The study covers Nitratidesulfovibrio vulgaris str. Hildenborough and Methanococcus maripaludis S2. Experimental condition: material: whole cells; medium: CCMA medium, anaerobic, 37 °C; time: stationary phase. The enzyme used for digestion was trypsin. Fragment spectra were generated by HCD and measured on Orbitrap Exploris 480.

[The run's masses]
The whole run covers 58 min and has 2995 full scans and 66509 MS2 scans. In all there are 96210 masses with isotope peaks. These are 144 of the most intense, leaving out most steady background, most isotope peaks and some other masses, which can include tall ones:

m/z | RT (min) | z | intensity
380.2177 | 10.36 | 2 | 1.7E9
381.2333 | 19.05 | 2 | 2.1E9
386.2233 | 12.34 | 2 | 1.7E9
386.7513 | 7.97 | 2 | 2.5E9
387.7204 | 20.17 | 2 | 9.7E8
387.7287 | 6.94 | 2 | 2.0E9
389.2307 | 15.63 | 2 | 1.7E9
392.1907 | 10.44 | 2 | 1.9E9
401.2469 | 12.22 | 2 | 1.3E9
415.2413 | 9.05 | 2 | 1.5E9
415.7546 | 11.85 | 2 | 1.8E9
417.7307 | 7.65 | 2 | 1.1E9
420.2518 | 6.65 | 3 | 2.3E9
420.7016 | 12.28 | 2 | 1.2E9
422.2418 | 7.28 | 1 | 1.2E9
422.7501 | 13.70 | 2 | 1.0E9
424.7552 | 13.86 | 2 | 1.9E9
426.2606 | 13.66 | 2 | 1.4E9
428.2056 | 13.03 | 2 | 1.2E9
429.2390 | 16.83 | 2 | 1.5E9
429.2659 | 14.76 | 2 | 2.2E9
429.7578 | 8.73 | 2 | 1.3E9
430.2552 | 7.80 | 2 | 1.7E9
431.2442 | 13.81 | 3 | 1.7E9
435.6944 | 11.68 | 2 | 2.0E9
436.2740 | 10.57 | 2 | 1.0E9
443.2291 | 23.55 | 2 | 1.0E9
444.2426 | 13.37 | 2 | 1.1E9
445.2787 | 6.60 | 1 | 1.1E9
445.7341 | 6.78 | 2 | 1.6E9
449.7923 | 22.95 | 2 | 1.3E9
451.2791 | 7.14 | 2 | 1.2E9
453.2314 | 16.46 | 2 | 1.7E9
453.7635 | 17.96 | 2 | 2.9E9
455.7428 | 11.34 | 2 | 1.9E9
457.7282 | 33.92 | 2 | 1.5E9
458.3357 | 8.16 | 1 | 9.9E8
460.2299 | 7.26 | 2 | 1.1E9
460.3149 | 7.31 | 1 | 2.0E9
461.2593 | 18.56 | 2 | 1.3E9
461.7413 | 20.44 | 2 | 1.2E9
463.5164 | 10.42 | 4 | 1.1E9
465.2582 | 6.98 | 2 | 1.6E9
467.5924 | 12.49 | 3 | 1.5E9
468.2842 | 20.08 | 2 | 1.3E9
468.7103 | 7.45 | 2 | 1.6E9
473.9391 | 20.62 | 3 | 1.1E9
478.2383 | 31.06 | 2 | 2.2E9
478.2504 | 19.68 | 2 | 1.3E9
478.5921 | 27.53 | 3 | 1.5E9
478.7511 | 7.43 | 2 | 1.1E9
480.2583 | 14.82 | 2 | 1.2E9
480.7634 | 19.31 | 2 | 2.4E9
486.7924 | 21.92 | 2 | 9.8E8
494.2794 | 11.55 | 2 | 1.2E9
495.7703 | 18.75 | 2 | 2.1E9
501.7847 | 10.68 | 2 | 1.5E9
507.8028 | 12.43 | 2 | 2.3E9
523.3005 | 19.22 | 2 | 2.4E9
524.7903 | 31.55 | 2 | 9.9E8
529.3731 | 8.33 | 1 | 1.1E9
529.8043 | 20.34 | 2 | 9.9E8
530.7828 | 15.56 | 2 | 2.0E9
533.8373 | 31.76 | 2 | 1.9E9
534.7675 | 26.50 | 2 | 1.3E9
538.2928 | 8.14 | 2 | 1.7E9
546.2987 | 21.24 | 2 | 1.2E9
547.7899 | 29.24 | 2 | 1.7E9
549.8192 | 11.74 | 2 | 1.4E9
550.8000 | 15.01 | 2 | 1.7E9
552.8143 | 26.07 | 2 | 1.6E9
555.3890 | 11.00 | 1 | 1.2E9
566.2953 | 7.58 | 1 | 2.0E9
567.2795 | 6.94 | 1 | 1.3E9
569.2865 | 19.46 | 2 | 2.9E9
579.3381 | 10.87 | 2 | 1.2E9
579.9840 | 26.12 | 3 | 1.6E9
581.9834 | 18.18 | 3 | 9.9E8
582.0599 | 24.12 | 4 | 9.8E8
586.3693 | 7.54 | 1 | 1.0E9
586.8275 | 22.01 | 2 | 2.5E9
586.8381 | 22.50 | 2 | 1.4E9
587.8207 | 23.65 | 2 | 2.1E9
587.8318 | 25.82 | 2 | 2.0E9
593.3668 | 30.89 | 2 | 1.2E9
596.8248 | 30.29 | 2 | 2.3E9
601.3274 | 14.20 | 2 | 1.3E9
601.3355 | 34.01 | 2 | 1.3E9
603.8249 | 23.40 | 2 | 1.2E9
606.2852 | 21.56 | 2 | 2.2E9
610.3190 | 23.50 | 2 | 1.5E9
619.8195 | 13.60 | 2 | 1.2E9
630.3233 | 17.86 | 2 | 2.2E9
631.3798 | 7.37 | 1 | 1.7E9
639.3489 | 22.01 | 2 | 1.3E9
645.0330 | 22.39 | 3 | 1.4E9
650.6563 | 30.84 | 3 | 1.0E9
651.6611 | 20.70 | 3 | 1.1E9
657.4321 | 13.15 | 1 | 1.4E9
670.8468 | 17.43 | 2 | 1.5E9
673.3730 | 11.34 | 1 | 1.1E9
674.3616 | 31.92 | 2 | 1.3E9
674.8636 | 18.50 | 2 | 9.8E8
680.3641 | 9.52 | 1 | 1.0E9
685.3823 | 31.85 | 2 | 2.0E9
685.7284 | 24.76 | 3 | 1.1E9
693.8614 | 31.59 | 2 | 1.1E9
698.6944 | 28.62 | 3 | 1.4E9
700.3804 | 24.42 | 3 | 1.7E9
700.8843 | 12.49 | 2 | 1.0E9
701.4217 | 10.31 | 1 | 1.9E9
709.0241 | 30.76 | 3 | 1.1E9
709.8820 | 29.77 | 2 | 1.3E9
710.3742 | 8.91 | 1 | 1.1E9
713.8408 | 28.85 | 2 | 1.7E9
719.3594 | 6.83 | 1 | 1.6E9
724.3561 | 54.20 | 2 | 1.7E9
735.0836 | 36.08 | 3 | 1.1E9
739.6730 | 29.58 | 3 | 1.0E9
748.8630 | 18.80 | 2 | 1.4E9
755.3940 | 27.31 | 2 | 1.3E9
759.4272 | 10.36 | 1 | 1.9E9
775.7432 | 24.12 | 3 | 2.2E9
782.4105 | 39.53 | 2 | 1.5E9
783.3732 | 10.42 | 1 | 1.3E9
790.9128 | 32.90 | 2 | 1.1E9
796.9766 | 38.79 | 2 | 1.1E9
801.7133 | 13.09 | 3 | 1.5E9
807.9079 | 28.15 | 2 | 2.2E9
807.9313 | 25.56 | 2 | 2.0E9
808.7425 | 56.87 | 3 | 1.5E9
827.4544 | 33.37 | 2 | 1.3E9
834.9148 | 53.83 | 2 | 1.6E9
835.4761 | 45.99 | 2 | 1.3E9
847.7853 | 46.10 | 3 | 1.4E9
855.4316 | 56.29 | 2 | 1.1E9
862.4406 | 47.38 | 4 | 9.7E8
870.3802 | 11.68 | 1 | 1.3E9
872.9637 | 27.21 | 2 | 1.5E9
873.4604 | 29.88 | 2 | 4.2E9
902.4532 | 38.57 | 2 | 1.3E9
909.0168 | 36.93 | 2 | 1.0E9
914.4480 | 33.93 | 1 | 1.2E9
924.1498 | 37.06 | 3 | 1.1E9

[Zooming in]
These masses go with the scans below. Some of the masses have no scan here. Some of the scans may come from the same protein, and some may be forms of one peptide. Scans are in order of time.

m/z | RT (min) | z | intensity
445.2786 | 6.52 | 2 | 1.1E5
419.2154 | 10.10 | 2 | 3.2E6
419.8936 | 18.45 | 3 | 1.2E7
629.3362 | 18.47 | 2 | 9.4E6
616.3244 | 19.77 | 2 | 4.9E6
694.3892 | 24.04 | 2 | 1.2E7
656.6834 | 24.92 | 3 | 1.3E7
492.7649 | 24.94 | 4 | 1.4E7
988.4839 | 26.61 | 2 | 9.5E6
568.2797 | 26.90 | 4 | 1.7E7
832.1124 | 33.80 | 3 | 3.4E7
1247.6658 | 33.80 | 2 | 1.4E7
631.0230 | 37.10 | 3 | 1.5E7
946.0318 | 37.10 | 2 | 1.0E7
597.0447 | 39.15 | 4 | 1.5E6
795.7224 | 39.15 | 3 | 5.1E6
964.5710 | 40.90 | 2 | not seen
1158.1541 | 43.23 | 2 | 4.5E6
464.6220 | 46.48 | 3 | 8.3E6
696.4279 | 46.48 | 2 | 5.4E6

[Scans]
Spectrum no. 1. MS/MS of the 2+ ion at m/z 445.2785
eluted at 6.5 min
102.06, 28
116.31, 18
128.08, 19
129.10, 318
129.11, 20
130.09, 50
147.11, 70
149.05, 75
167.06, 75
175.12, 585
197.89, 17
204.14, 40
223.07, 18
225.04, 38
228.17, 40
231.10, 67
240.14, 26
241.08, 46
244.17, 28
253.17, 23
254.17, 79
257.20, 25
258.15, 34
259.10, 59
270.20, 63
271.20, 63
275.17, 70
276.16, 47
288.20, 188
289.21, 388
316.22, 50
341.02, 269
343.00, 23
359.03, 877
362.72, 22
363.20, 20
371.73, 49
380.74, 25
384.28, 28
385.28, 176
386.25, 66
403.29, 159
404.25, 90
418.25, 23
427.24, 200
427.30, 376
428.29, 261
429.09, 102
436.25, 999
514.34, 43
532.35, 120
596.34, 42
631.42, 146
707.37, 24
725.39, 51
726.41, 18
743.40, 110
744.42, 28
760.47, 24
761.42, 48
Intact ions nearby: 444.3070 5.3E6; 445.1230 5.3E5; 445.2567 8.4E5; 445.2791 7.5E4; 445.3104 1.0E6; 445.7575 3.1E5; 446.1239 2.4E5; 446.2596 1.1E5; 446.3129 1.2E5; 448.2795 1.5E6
Candidate: unassigned

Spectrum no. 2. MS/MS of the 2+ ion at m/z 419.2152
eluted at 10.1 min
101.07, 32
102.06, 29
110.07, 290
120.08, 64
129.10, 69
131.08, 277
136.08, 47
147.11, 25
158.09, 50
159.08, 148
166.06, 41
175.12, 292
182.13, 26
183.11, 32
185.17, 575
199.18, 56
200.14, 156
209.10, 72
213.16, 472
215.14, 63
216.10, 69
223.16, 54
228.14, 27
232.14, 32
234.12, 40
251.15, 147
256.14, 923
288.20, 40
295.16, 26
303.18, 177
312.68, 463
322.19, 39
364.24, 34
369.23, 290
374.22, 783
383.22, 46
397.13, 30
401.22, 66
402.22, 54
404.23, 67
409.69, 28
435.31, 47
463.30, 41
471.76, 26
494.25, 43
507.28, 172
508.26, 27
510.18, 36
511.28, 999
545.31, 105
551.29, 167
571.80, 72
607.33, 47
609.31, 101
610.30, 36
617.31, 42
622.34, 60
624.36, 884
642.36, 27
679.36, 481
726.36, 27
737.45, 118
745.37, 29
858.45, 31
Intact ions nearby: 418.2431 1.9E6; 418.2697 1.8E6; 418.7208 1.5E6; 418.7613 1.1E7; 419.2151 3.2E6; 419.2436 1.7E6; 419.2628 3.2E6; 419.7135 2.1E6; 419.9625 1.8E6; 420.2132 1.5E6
Candidate: SAGAFQTR - confident
Peak annotations:
679.36,y6
175.12,y1
131.08,a2
551.29,y4
159.08,b2
216.10,b3
404.23,y3
120.08,F immonium
622.34,y5
158.09,y1-17
101.07,Q immonium
Probably co-isolated: VLLHAAGR, charge 2, m/z 418.76; its peaks: b2 213.16, y2 232.14, y3 303.18, y4 374.22, b4 463.30, y5 511.28, y6 624.36, y7 737.45

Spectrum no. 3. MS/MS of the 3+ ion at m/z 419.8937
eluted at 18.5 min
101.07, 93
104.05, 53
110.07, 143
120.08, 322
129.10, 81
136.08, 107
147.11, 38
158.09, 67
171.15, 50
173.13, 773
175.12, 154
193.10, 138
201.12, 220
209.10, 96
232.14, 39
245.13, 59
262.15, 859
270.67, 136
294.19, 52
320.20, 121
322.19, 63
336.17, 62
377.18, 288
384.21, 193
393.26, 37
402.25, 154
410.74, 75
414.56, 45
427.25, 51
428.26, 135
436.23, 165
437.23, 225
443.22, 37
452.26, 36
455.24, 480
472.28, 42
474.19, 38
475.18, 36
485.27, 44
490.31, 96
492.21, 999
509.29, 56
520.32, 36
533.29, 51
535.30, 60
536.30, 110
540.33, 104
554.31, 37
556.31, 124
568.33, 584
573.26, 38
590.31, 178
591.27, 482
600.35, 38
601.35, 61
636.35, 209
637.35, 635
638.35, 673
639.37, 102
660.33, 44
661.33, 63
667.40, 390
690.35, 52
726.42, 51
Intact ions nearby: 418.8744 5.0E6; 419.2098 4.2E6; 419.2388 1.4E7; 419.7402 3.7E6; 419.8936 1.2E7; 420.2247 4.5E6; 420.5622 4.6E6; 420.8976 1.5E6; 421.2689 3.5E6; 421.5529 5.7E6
Candidate: FVHALVVDDSR - confident
Peak annotations:
492.21,y4
262.15,y2
568.33,b5
591.27,y5
455.24,b4
667.40,b6
120.08,F immonium
377.18,y3
437.23,b4-18
384.21,b3
175.12,y1
110.07,H immonium
540.33,a5
209.10,internal HA
158.09,y1-17
322.19,internal HAL
245.13,y2-17
690.35,y6
427.25,a4
573.26,y5-18
474.19,y4-18
475.18,y4-17
Probably co-isolated: KGEAVALGMGVAR, charge 3, m/z 420.24; its peaks: y4 402.25, b5 485.27, y5 533.29, b6 556.31, y6 590.31, b8 726.42

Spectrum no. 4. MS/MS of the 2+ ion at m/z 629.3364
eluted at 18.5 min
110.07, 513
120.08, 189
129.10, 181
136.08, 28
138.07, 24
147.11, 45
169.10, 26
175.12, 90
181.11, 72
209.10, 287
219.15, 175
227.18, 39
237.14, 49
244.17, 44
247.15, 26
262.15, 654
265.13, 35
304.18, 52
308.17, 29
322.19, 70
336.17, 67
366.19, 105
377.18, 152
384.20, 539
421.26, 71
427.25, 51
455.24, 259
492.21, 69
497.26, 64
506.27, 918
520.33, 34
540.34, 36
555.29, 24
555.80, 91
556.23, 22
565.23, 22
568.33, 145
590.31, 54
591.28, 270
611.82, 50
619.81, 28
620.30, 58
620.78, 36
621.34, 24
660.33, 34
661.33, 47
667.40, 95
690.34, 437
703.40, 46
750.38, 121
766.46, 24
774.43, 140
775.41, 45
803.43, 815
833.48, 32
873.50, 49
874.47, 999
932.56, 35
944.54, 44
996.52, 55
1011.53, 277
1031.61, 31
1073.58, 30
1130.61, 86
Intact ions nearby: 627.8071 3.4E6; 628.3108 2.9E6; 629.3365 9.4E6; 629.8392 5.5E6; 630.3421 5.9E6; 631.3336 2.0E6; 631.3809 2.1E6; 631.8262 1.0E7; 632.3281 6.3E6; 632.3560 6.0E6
Same neutral mass as scan 3, in a different charge state and at about the same time. The peaks in common include scan 3's b5, b6, y1, y2, y3, y4, y5 and y6.
Candidate: FVHALVVDDSR - confident
Peak annotations:
874.47,y8
506.27,y9^2
803.43,y7
262.15,y2
384.20,b3
110.07,H immonium
690.34,y6
209.10,internal HA
1011.53,y9
591.28,y5
455.24,b4
120.08,F immonium
219.15,a2
377.18,y3
568.33,b5
366.19,b3-18
667.40,b6
555.80,y10^2
175.12,y1
181.11,internal HA-28
421.26,internal VHAL
322.19,internal HAL
492.21,y4
497.26,y9-18^2
996.52,b9
427.25,a4
237.14,internal VH
540.34,a5
308.17,internal VHA
247.15,b2
766.46,b7
Probably co-isolated: KGEAVALGMGVAR, charge 2, m/z 629.85; its peaks: y6 590.31, y7 703.40, y8 774.43, y9 873.50, y10 944.54, y11 1073.58, y12 1130.61

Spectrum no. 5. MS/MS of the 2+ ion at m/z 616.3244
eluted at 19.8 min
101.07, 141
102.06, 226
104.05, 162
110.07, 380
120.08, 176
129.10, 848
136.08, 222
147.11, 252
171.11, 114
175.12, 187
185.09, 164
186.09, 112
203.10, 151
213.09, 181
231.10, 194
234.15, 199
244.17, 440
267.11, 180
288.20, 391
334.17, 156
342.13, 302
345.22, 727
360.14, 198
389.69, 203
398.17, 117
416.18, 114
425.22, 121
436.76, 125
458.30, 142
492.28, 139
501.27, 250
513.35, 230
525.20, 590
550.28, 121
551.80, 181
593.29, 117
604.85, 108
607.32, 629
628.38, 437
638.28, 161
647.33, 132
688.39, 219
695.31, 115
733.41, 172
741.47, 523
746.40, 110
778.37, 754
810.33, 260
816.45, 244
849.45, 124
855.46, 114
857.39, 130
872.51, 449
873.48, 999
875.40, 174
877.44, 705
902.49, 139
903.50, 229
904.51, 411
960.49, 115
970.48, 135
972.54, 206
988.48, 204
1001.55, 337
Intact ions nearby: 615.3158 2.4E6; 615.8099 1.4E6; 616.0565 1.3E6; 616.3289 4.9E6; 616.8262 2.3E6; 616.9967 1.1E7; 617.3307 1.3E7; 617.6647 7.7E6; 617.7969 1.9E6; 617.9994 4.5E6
Candidate: ETEMIDRLPK - confident
Peak annotations:
129.10,y1-18
607.32,parent-18^2
741.47,y6
872.51,y7
244.17,y2
628.38,y5
1001.55,y8
342.13,b3-18
147.11,y1
501.27,y8^2
513.35,y4
102.06,a1
988.48,b8
360.14,b3
231.10,b2
551.80,y9^2
213.09,b2-18
875.40,b7
104.05,M immonium
203.10,a2
492.28,y8-18^2
970.48,b8-18
857.39,b7-18
436.76,y7^2
960.49,a8
Probably co-isolated: MPHVQGQVVGGATEIPTK, charge 3, m/z 617.00; its peaks: y3 345.22, y4 458.30, b5 593.29, y6 688.39, b7 778.37, y8 816.45, y9 873.48, b8 877.44, y10 972.54

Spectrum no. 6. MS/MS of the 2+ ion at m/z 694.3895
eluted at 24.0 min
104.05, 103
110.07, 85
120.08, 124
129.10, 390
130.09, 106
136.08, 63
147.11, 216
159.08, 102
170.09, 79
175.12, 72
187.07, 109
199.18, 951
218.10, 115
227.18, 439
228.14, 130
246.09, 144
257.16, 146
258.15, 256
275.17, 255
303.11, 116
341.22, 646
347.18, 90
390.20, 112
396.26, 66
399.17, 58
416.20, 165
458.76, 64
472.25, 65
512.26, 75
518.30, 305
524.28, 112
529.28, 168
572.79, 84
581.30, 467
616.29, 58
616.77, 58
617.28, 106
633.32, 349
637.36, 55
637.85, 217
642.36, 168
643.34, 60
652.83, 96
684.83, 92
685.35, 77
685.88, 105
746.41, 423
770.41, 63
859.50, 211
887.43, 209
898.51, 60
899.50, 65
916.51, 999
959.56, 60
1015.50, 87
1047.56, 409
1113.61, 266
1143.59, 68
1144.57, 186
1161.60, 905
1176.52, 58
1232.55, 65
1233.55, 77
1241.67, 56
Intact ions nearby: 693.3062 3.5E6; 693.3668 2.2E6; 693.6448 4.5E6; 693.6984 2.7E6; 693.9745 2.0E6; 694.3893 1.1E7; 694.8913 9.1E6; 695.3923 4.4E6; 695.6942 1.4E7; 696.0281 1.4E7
Candidate: LINMGLIDKDQK - confident
Peak annotations:
916.51,y8
199.18,a2
1161.60,y10
341.22,b3
581.30,y10^2
227.18,b2
746.41,y6
1047.56,y9
129.10,y1-18
633.32,y5
518.30,y4
1113.61,b10
258.15,y2-17
275.17,y2
637.85,y11^2
147.11,y1
859.50,y7
1144.57,y10-17
529.28,b5
416.20,internal INMG
257.16,y2-18
246.09,internal NM
228.14,internal IN
303.11,internal NMG
218.10,internal NM-28
524.28,y9^2
390.20,y3
130.09,y1-17
685.88,parent-17^2
104.05,M immonium
572.79,y10-17^2
512.26,b5-17
1143.59,y10-18
899.50,y8-17
458.76,y8^2
616.29,y5-17
1241.67,b11

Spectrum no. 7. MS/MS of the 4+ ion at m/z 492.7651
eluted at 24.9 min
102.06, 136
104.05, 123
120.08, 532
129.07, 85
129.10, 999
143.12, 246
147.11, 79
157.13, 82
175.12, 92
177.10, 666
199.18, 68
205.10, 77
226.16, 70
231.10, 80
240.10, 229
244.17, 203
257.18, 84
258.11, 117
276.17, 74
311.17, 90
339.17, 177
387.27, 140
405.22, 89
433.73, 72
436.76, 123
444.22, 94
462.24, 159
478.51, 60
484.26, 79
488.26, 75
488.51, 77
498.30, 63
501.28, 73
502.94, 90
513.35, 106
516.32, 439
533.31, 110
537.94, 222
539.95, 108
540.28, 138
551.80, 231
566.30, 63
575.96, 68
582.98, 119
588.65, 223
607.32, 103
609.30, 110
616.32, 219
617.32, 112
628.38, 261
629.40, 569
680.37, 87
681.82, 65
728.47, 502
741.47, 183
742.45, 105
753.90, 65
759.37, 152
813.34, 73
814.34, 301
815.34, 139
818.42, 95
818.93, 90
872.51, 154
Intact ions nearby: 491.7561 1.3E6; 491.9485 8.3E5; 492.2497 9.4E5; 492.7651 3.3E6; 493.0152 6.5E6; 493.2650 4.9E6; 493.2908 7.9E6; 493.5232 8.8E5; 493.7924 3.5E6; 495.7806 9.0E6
Relative to scan 5, the neutral mass is about 736.40 Da heavier. Shared peaks include that scan's y2, y4, y5, y6, y7, y7^2, y8^2 and y9^2.
Candidate: GFKEFKETEMIDRLPK - confident
Peak annotations:
129.10,y1-18
177.10,a2
120.08,F immonium
628.38,y5
551.80,y9^2
588.65,y14^3
537.94,b13^3
616.32,y10^2
244.17,y2
741.47,y6
462.24,b4
872.51,y7
102.06,E immonium
104.05,M immonium
436.76,y7^2
609.30,b5
533.31,internal KEFK
513.35,y4
607.32,y10-18^2
444.22,b4-18
502.94,y12^3
405.22,internal FKE
680.37,y11^2
257.18,y4^2
231.10,internal ET
147.11,y1
205.10,b2
488.51,parent-17^4
488.26,parent-18^4
276.17,internal FK
501.28,y8^2
433.73,b7^2
226.16,y2-18
753.90,y12^2
478.51,y15^4
Probably co-isolated: EQVIELVR, charge 2, m/z 493.29; its peaks: y1 175.12, b2 258.11, y3 387.27, y4 516.32, y5 629.40, y6 728.47

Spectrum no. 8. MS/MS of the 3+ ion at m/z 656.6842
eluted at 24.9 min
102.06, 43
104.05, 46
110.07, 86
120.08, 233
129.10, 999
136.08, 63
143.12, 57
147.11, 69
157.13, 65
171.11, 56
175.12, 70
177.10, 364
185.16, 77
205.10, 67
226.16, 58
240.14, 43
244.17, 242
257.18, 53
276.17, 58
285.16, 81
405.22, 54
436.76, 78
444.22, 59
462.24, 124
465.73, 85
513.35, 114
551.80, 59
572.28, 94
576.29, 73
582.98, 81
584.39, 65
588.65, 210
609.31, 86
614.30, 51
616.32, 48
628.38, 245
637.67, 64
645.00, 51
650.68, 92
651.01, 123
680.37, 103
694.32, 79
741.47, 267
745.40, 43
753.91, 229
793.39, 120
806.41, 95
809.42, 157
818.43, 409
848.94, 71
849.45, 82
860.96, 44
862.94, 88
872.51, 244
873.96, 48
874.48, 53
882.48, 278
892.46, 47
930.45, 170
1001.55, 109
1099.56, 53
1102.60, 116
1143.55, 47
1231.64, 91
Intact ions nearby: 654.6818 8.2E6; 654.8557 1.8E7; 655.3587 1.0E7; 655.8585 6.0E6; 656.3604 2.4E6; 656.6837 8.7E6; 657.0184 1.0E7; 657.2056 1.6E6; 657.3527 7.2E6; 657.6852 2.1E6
Same neutral mass as scan 7, at another charge and at about the same time. Recurring here: scan 7's y6, y7, y7^2, y9^2, y10^2, y11^2, y12^2 and y14^3.
Candidate: GFKEFKETEMIDRLPK - confident
Peak annotations:
129.10,y1-18
818.43,y13^2
177.10,a2
882.48,y14^2
741.47,y6
628.38,y5
872.51,y7
244.17,y2
120.08,F immonium
753.91,y12^2
588.65,y14^3
809.42,y13-18^2
462.24,b4
651.01,parent-17^3
1102.60,y9
513.35,y4
1001.55,y8
680.37,y11^2
806.41,b13^2
650.68,parent-18^3
1231.64,y10
862.94,b14^2
609.31,b5
436.76,y7^2
147.11,y1
205.10,b2
637.67,y15^3
444.22,b4-18
551.80,y9^2
226.16,y2-18
276.17,internal FK
405.22,internal FKE
257.18,y4^2
614.30,b10^2
873.96,y14-17^2
616.32,y10^2
104.05,M immonium
102.06,E immonium

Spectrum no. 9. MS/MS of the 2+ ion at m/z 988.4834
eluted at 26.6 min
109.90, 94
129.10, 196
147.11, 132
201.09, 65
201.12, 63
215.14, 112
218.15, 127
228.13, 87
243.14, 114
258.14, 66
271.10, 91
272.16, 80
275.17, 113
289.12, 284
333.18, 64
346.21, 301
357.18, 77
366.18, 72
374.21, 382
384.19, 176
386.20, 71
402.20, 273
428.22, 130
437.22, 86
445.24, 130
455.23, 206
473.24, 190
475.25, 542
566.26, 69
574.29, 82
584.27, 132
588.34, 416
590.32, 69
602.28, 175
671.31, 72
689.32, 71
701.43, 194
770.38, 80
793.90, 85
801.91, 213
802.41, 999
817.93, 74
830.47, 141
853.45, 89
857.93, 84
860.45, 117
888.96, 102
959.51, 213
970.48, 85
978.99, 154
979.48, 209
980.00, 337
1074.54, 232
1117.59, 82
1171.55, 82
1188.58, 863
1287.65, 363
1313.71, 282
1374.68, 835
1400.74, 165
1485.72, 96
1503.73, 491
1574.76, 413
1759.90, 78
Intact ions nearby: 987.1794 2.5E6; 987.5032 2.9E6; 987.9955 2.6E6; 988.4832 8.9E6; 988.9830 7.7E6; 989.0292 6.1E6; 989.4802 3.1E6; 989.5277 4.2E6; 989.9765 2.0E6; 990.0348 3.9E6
Candidate: SSGGLAESVNDEEIIEAQK - confident
Peak annotations:
1188.58,y10
1374.68,y12
475.25,y4
1503.73,y13
588.34,y5
1574.76,y14
374.21,a5
1287.65,y11
346.21,y3
289.12,b4
402.20,b5
1074.54,y9
959.51,y8
979.48,parent-18^2
455.23,b6-18
129.10,y1-18
701.43,y6
473.24,b6
384.19,b5-18
602.28,b7
830.47,y7
147.11,y1
584.27,b7-18
445.24,a6
243.14,internal EI
275.17,y2
215.14,internal EI-28
1485.72,y13-18
271.10,b4-18
228.13,internal GGL
1171.55,y10-17
574.29,a7
770.38,b9-18
671.31,b8-18
689.32,b8
258.14,y2-17
201.09,internal AE
Probably co-isolated: SLAASFSPEKVAAQTGVDAK, charge 2, m/z 989.02; its peaks: b2 201.12, y2 218.15, b3 272.16, y3 333.18, y9 860.45, b11 1117.59, y13 1313.71, y14 1400.74, b18 1759.90

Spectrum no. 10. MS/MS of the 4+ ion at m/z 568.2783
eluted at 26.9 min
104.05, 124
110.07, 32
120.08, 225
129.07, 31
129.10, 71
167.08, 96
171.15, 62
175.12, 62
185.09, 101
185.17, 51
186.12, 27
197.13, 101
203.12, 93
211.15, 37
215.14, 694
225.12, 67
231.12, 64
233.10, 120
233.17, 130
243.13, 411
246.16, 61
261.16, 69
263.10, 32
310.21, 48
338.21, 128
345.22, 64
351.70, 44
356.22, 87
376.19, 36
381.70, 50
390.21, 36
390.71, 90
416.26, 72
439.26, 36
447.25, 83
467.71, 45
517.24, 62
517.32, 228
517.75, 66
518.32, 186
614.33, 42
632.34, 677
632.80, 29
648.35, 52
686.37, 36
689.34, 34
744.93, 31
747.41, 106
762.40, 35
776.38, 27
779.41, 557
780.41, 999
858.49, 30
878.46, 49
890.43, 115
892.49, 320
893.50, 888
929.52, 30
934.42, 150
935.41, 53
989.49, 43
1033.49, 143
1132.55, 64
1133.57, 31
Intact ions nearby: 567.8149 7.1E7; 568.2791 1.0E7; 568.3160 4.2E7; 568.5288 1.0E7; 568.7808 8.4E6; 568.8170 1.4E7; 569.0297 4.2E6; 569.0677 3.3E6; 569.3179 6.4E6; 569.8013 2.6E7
Candidate: no peptide assigned

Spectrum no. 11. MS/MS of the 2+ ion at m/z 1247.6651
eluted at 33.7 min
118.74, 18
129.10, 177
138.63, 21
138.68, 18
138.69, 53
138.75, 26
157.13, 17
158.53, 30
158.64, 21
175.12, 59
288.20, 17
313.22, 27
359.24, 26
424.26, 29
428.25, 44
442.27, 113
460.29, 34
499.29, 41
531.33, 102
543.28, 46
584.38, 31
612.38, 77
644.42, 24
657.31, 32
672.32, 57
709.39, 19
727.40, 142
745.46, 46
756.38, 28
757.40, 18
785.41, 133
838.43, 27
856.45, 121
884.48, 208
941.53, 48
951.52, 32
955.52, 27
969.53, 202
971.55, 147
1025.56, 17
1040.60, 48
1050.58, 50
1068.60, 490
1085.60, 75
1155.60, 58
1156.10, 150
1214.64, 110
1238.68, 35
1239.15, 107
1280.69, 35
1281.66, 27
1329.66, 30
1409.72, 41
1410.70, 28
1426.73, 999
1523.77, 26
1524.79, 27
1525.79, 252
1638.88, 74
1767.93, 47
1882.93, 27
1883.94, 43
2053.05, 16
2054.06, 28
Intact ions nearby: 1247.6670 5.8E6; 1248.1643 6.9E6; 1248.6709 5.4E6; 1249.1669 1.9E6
Candidate: AIKEGLDEIVPDENPETIATAIR - confident
Peak annotations:
1426.73,y13
1068.60,b10
1525.79,y14
969.53,b9
1156.10,y21^2 isotope
971.55,y9
727.40,b7
856.45,b8
442.27,b4
1214.64,y11
1239.15,parent-17^2
531.33,y5
612.38,b6
1085.60,y10
1638.88,y15
175.12,y1
1155.60,y21^2
1050.58,b10-18
941.53,a9
1040.60,a10
1767.93,y16
745.46,y7
428.25,internal IKEG
1883.94,y17 isotope
1409.72,b13
499.29,b5
1280.69,b12
460.29,y4
951.52,b9-18
584.38,a6
1329.66,y12
424.26,b4-18
2054.06,y19 isotope
313.22,b3
1882.93,y17
838.43,b8-18
359.24,y3
1523.77,b14
644.42,y6
709.39,b7-18
157.13,a2
288.20,y2
2053.05,y19

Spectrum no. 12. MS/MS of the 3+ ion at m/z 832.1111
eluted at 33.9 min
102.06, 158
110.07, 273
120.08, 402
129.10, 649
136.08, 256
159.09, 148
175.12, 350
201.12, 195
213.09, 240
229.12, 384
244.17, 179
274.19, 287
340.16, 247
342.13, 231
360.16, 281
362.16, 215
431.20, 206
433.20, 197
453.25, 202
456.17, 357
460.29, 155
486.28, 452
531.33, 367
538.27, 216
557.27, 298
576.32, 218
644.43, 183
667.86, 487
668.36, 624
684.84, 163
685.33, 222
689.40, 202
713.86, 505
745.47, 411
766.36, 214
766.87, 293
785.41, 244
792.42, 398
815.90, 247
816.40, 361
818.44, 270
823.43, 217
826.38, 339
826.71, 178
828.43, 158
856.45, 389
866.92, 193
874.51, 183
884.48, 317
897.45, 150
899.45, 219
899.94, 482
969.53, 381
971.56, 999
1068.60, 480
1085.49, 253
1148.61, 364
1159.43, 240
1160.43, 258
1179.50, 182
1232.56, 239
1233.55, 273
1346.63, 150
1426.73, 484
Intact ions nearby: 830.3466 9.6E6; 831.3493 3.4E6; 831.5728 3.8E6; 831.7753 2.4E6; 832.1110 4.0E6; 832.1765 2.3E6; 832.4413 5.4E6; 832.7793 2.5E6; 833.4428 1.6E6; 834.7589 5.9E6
The same neutral mass as scan 11, in a different charge state and at about the same time. The peaks in common include that scan's b9, b10, y1, y4, y5, y7, y9 and y13.
Candidate: AIKEGLDEIVPDENPETIATAIR - fairly confident
Peak annotations:
971.56,y9
713.86,y13^2
1426.73,y13
1068.60,b10
486.28,y9^2
745.47,y7
856.45,b8
969.53,b9
531.33,y5
456.17,internal PDEN
175.12,y1
342.13,internal PDE
866.92,b16-17^2
874.51,y8
102.06,E immonium
460.29,y4

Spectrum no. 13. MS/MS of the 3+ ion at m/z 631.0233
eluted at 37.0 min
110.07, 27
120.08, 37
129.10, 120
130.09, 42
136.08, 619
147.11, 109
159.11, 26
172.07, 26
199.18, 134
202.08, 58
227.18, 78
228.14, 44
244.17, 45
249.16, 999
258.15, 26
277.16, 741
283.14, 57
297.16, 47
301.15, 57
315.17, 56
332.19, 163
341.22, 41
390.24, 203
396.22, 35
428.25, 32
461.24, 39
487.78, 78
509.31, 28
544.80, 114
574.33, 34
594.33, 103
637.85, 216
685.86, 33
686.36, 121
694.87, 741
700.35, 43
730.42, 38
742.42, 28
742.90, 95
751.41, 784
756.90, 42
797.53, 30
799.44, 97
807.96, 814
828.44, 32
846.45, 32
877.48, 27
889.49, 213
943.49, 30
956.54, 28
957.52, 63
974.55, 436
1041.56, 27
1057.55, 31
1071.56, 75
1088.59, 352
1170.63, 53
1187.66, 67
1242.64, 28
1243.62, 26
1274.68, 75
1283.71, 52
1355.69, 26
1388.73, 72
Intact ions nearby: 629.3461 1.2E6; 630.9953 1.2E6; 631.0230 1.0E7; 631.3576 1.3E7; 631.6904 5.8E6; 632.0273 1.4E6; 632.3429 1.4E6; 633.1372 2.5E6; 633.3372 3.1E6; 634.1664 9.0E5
Candidate: LYLLNSVNPFRLEGQK - confident
Peak annotations:
249.16,a2
807.96,y14^2
751.41,y13^2
277.16,b2
694.87,y12^2
136.08,Y immonium
974.55,y8
1088.59,y9
637.85,y11^2
889.49,y15^2
390.24,b3
332.19,y3
199.18,internal LL-28
686.36,y12-17^2
129.10,y1-18
544.80,y9^2
147.11,y1
594.33,y10^2
799.44,y14-17^2
742.90,y13-17^2
487.78,y8^2
227.18,internal LL
1274.68,y11
1071.56,y9-17
1388.73,y12
1187.66,y10
957.52,y8-17
202.08,internal NS
283.14,internal NSV-18
301.15,internal NSV
315.17,y3-17
1170.63,y10-17
228.14,internal LN
130.09,y1-17
341.22,internal LLN
461.24,y4
730.42,y6
120.08,F immonium
574.33,y5
685.86,y12-18^2
428.25,internal LLNS
956.54,y8-18
258.15,y2-17

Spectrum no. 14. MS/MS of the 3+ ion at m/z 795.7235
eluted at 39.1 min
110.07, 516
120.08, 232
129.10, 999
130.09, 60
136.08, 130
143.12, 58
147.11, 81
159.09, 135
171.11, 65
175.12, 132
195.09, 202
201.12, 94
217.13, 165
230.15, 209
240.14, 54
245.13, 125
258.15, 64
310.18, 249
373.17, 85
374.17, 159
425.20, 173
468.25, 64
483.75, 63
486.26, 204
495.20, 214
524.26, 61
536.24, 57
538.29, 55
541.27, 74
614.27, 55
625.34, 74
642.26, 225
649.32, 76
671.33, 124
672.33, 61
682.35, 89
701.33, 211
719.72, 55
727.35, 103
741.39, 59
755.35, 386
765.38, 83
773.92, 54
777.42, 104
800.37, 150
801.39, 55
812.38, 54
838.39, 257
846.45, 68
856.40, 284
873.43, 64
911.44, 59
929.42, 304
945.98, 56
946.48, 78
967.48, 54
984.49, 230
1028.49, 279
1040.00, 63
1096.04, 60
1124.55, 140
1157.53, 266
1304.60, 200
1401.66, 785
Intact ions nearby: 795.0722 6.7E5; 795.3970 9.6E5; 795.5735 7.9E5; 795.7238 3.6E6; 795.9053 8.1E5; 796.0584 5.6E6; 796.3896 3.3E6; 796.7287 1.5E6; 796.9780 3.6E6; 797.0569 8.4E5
Candidate: HGANDFLTKPFEVEEFYWR - confident
Peak annotations:
1401.66,y10
110.07,H immonium
755.35,b7
929.42,y6
856.40,b8
1028.49,y7
1157.53,y8
838.39,b8-18
120.08,F immonium
984.49,b9
642.26,b6
495.20,b5
701.33,y10^2
230.15,internal TK
195.09,b2
1304.60,y9
217.13,internal PF-28
374.17,internal PFE
800.37,y5
1124.55,y18^2
159.09,W immonium
175.12,y1
136.08,Y immonium
245.13,internal PF
671.33,y4
765.38,y11^2
946.48,y14^2 isotope
541.27,b10^2
483.75,b9-18^2
524.26,y3
1096.04,y17^2
945.98,y14^2
614.27,a6
967.48,b9-17

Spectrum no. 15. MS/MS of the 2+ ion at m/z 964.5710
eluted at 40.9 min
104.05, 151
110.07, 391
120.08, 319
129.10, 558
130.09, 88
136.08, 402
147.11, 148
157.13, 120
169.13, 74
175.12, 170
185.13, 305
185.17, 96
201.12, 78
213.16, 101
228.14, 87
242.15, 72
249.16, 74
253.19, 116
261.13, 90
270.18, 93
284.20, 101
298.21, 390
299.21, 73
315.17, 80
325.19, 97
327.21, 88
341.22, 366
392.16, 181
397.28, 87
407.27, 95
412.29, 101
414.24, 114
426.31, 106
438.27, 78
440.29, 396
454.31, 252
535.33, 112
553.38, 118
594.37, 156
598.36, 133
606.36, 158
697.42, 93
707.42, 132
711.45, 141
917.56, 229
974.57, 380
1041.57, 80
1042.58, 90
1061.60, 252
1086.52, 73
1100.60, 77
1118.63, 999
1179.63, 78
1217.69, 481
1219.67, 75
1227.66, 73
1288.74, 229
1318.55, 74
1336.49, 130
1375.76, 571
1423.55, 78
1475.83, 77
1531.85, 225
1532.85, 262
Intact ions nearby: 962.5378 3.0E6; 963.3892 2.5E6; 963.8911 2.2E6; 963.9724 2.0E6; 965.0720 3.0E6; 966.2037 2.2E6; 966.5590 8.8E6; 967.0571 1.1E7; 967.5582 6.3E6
Candidate: IAIVGVSAVGSGPLTAQFLK - confident
Peak annotations:
1118.63,y11
1375.76,y14
129.10,y1-18
1217.69,y12
298.21,b3
974.57,y9
341.22,internal AIVG
120.08,F immonium
185.13,b2
1532.85,y16 isotope
454.31,b5
1061.60,y10
1288.74,y13
917.56,y8
1531.85,y16
606.36,y5
147.11,y1
711.45,b8
707.42,y6
157.13,a2
553.38,b6
414.24,internal LTAQ
535.33,y4
426.31,a5
213.16,internal IV
284.20,internal AIV
185.17,internal IV-28
407.27,y3
270.18,internal IVG
130.09,y1-17
397.28,b4
228.14,internal AVG
315.17,internal GVSA

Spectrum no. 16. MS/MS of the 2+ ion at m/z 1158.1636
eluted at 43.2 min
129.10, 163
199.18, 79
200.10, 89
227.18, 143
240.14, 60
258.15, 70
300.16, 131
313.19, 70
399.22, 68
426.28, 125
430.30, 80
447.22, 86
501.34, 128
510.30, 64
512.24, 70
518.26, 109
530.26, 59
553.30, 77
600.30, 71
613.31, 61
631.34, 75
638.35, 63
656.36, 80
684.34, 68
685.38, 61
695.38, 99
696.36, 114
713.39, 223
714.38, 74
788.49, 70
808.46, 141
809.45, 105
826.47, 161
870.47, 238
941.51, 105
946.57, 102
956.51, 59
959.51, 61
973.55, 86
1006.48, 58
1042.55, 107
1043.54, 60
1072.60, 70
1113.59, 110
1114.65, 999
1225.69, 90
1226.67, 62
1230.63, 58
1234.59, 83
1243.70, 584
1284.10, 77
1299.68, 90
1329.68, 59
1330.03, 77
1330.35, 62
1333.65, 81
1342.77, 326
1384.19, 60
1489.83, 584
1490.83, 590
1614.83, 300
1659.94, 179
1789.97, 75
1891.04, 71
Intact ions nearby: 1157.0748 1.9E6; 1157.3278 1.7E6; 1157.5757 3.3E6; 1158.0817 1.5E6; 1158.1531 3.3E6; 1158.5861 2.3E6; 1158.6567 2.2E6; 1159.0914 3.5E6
Candidate: LLAQTEGIFVEPASASSIAGLIK - fairly confident
Peak annotations:
1114.65,y12
1490.83,y15 isotope
1243.70,y13
1489.83,y15
1342.77,y14
1614.83,b16
713.39,b7
1659.94,y17
129.10,y1-18
826.47,b8
227.18,b2
808.46,b8-18
501.34,y5
426.28,b4
696.36,b7-17
809.45,b8-17
946.57,y10
695.38,b7-18
1225.69,y13-18
200.10,internal AQ
447.22,internal EGIF
973.55,b9
656.36,b6
430.30,y4
199.18,a2
788.49,y8
1072.60,b10
313.19,internal LAQ
510.30,b5-17
638.35,b6-18
1226.67,y13-17
956.51,b9-17
Probably co-isolated: EAVVMTAPIAVLDSEASLDAADK, charge 2, m/z 1158.59; its peaks: b3 300.16, b4 399.22, b5 530.26, y10 1006.48, y12 1234.59, y13 1333.65

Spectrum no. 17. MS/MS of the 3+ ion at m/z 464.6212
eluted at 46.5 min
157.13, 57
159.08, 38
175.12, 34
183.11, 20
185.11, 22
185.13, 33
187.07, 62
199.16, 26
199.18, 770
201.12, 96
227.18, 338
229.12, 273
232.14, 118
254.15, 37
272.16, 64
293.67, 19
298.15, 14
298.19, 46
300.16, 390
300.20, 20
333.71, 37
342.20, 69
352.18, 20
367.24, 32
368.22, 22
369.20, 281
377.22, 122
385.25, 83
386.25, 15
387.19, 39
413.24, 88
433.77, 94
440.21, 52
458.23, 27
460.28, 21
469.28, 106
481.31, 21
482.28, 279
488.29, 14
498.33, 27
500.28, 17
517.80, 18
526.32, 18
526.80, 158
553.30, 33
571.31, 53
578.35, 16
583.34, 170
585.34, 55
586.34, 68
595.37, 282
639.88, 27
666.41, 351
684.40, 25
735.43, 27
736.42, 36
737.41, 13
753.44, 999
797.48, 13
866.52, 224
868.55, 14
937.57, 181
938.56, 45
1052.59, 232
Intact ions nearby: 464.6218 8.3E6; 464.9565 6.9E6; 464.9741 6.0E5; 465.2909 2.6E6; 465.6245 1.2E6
Candidate: ILLDALSALLHGR - confident
Peak annotations:
753.44,y7
199.18,a2
300.16,internal LDA
666.41,y6
227.18,b2
595.37,y5
369.20,y3
482.28,y4
229.12,internal LD
1052.59,y10
866.52,y8
937.57,y9
583.34,y11^2
526.80,y10^2
377.22,y7^2
232.14,y2
469.28,y9^2
201.12,internal LS
433.77,y8^2
413.24,internal LLDA
385.25,internal LSAL
342.20,internal LLD
272.16,internal ALS
187.07,internal DA
157.13,internal AL-28
298.19,y5^2
387.19,internal DALS
159.08,internal SA
333.71,y6^2
254.15,internal ALS-18
736.42,y7-17
175.12,y1
185.13,internal AL
735.43,y7-18
639.88,y12^2
368.22,y7-18^2
460.28,y9-18^2
183.11,internal LS-18
352.18,y3-17
517.80,y10-18^2
578.35,y5-17
797.48,b8

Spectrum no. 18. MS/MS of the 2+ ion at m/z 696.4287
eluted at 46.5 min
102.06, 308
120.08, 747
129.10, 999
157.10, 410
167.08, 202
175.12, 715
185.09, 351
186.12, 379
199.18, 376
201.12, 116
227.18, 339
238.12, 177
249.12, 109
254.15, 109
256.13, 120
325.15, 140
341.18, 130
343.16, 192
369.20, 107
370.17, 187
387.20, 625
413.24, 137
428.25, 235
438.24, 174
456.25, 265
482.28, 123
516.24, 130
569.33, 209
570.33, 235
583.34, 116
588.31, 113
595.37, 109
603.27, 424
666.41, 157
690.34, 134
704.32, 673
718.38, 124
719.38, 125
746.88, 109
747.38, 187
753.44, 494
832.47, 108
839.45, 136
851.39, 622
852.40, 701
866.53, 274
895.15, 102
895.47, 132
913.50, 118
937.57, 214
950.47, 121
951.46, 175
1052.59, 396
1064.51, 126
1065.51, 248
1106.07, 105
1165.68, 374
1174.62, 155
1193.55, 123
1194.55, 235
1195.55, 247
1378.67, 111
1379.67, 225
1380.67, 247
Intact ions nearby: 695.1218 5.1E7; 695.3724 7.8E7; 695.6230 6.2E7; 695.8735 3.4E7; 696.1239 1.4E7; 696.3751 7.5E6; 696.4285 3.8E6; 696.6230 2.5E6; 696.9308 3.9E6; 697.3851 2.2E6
Same neutral mass as scan 17, at another charge and at about the same time. The peaks in common include scan 17's y4, y5, y6, y7, y8, y9, y10 and y11^2.
Candidate: ILLDALSALLHGR - confident
Peak annotations:
175.12,y1
753.44,y7
1052.59,y10
199.18,a2
1165.68,y11
227.18,b2
866.53,y8
937.57,y9
666.41,y6
413.24,internal LLDA
482.28,y4
583.34,y11^2
595.37,y5
369.20,y3
Probably co-isolated: PSASLIKEFEAIIGKENVFTSEPDR, charge 4, m/z 695.12; its peaks: b2 185.09, b3 256.13, b4 343.16, y3 387.20, b5 456.25, y4 516.24, b6 569.33, y5 603.27, y6 704.32, y7 851.39, y9 1064.51, y10 1193.55, y12 1378.67

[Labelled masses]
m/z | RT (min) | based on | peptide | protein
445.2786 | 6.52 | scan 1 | unknown | -
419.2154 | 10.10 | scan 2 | SAGAFQTR | TPR domain protein (Q72E23)
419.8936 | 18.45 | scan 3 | FVHALVVDDSR | Response regulator (Q72FV2)
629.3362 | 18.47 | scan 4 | FVHALVVDDSR | Response regulator (Q72FV2)
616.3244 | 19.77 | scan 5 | ETEMIDRLPK | thrC
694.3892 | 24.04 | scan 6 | LINMGLIDKDQK | thrC
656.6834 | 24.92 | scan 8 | GFKEFKETEMIDRLPK | thrC
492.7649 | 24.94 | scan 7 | GFKEFKETEMIDRLPK | thrC
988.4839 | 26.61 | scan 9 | SSGGLAESVNDEEIIEAQK | thrC
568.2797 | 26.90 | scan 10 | unknown | -
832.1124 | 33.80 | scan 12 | AIKEGLDEIVPDENPETIATAIR | thrC
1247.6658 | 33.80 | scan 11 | AIKEGLDEIVPDENPETIATAIR | thrC
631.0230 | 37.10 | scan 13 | LYLLNSVNPFRLEGQK | thrC
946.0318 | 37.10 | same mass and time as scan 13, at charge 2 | LYLLNSVNPFRLEGQK | thrC
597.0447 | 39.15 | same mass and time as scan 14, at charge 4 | HGANDFLTKPFEVEEFYWR | Response regulator (Q72FV2)
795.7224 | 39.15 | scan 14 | HGANDFLTKPFEVEEFYWR | Response regulator (Q72FV2)
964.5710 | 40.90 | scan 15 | IAIVGVSAVGSGPLTAQFLK | Response regulator (Q72FV2)
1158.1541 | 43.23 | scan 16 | LLAQTEGIFVEPASASSIAGLIK | thrC
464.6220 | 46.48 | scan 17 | ILLDALSALLHGR | TPR domain protein (Q72E23)
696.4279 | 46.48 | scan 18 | ILLDALSALLHGR | TPR domain protein (Q72E23)

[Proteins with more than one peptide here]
- Scans 2, 17 and 18: 2 peptides of TPR domain protein (DVU_0756, Q72E23, Nitratidesulfovibrio vulgaris). These scans cover residues 106-118 and 143-150 of its 237 residues.
- Scans 3, 4, 14 and 15: 3 peptides of Response regulator (DVU_0111, Q72FV2, Nitratidesulfovibrio vulgaris). These scans cover residues 130-140 and 206-244 of its 268 residues.
- Scans 5, 6, 7, 8, 9, 11, 12, 13 and 16: 7 peptides of Threonine synthase (thrC, Q6M0Y3, Methanococcus maripaludis). These scans cover residues 195-210, 244-259, 274-296 and 312-365 of its 404 residues.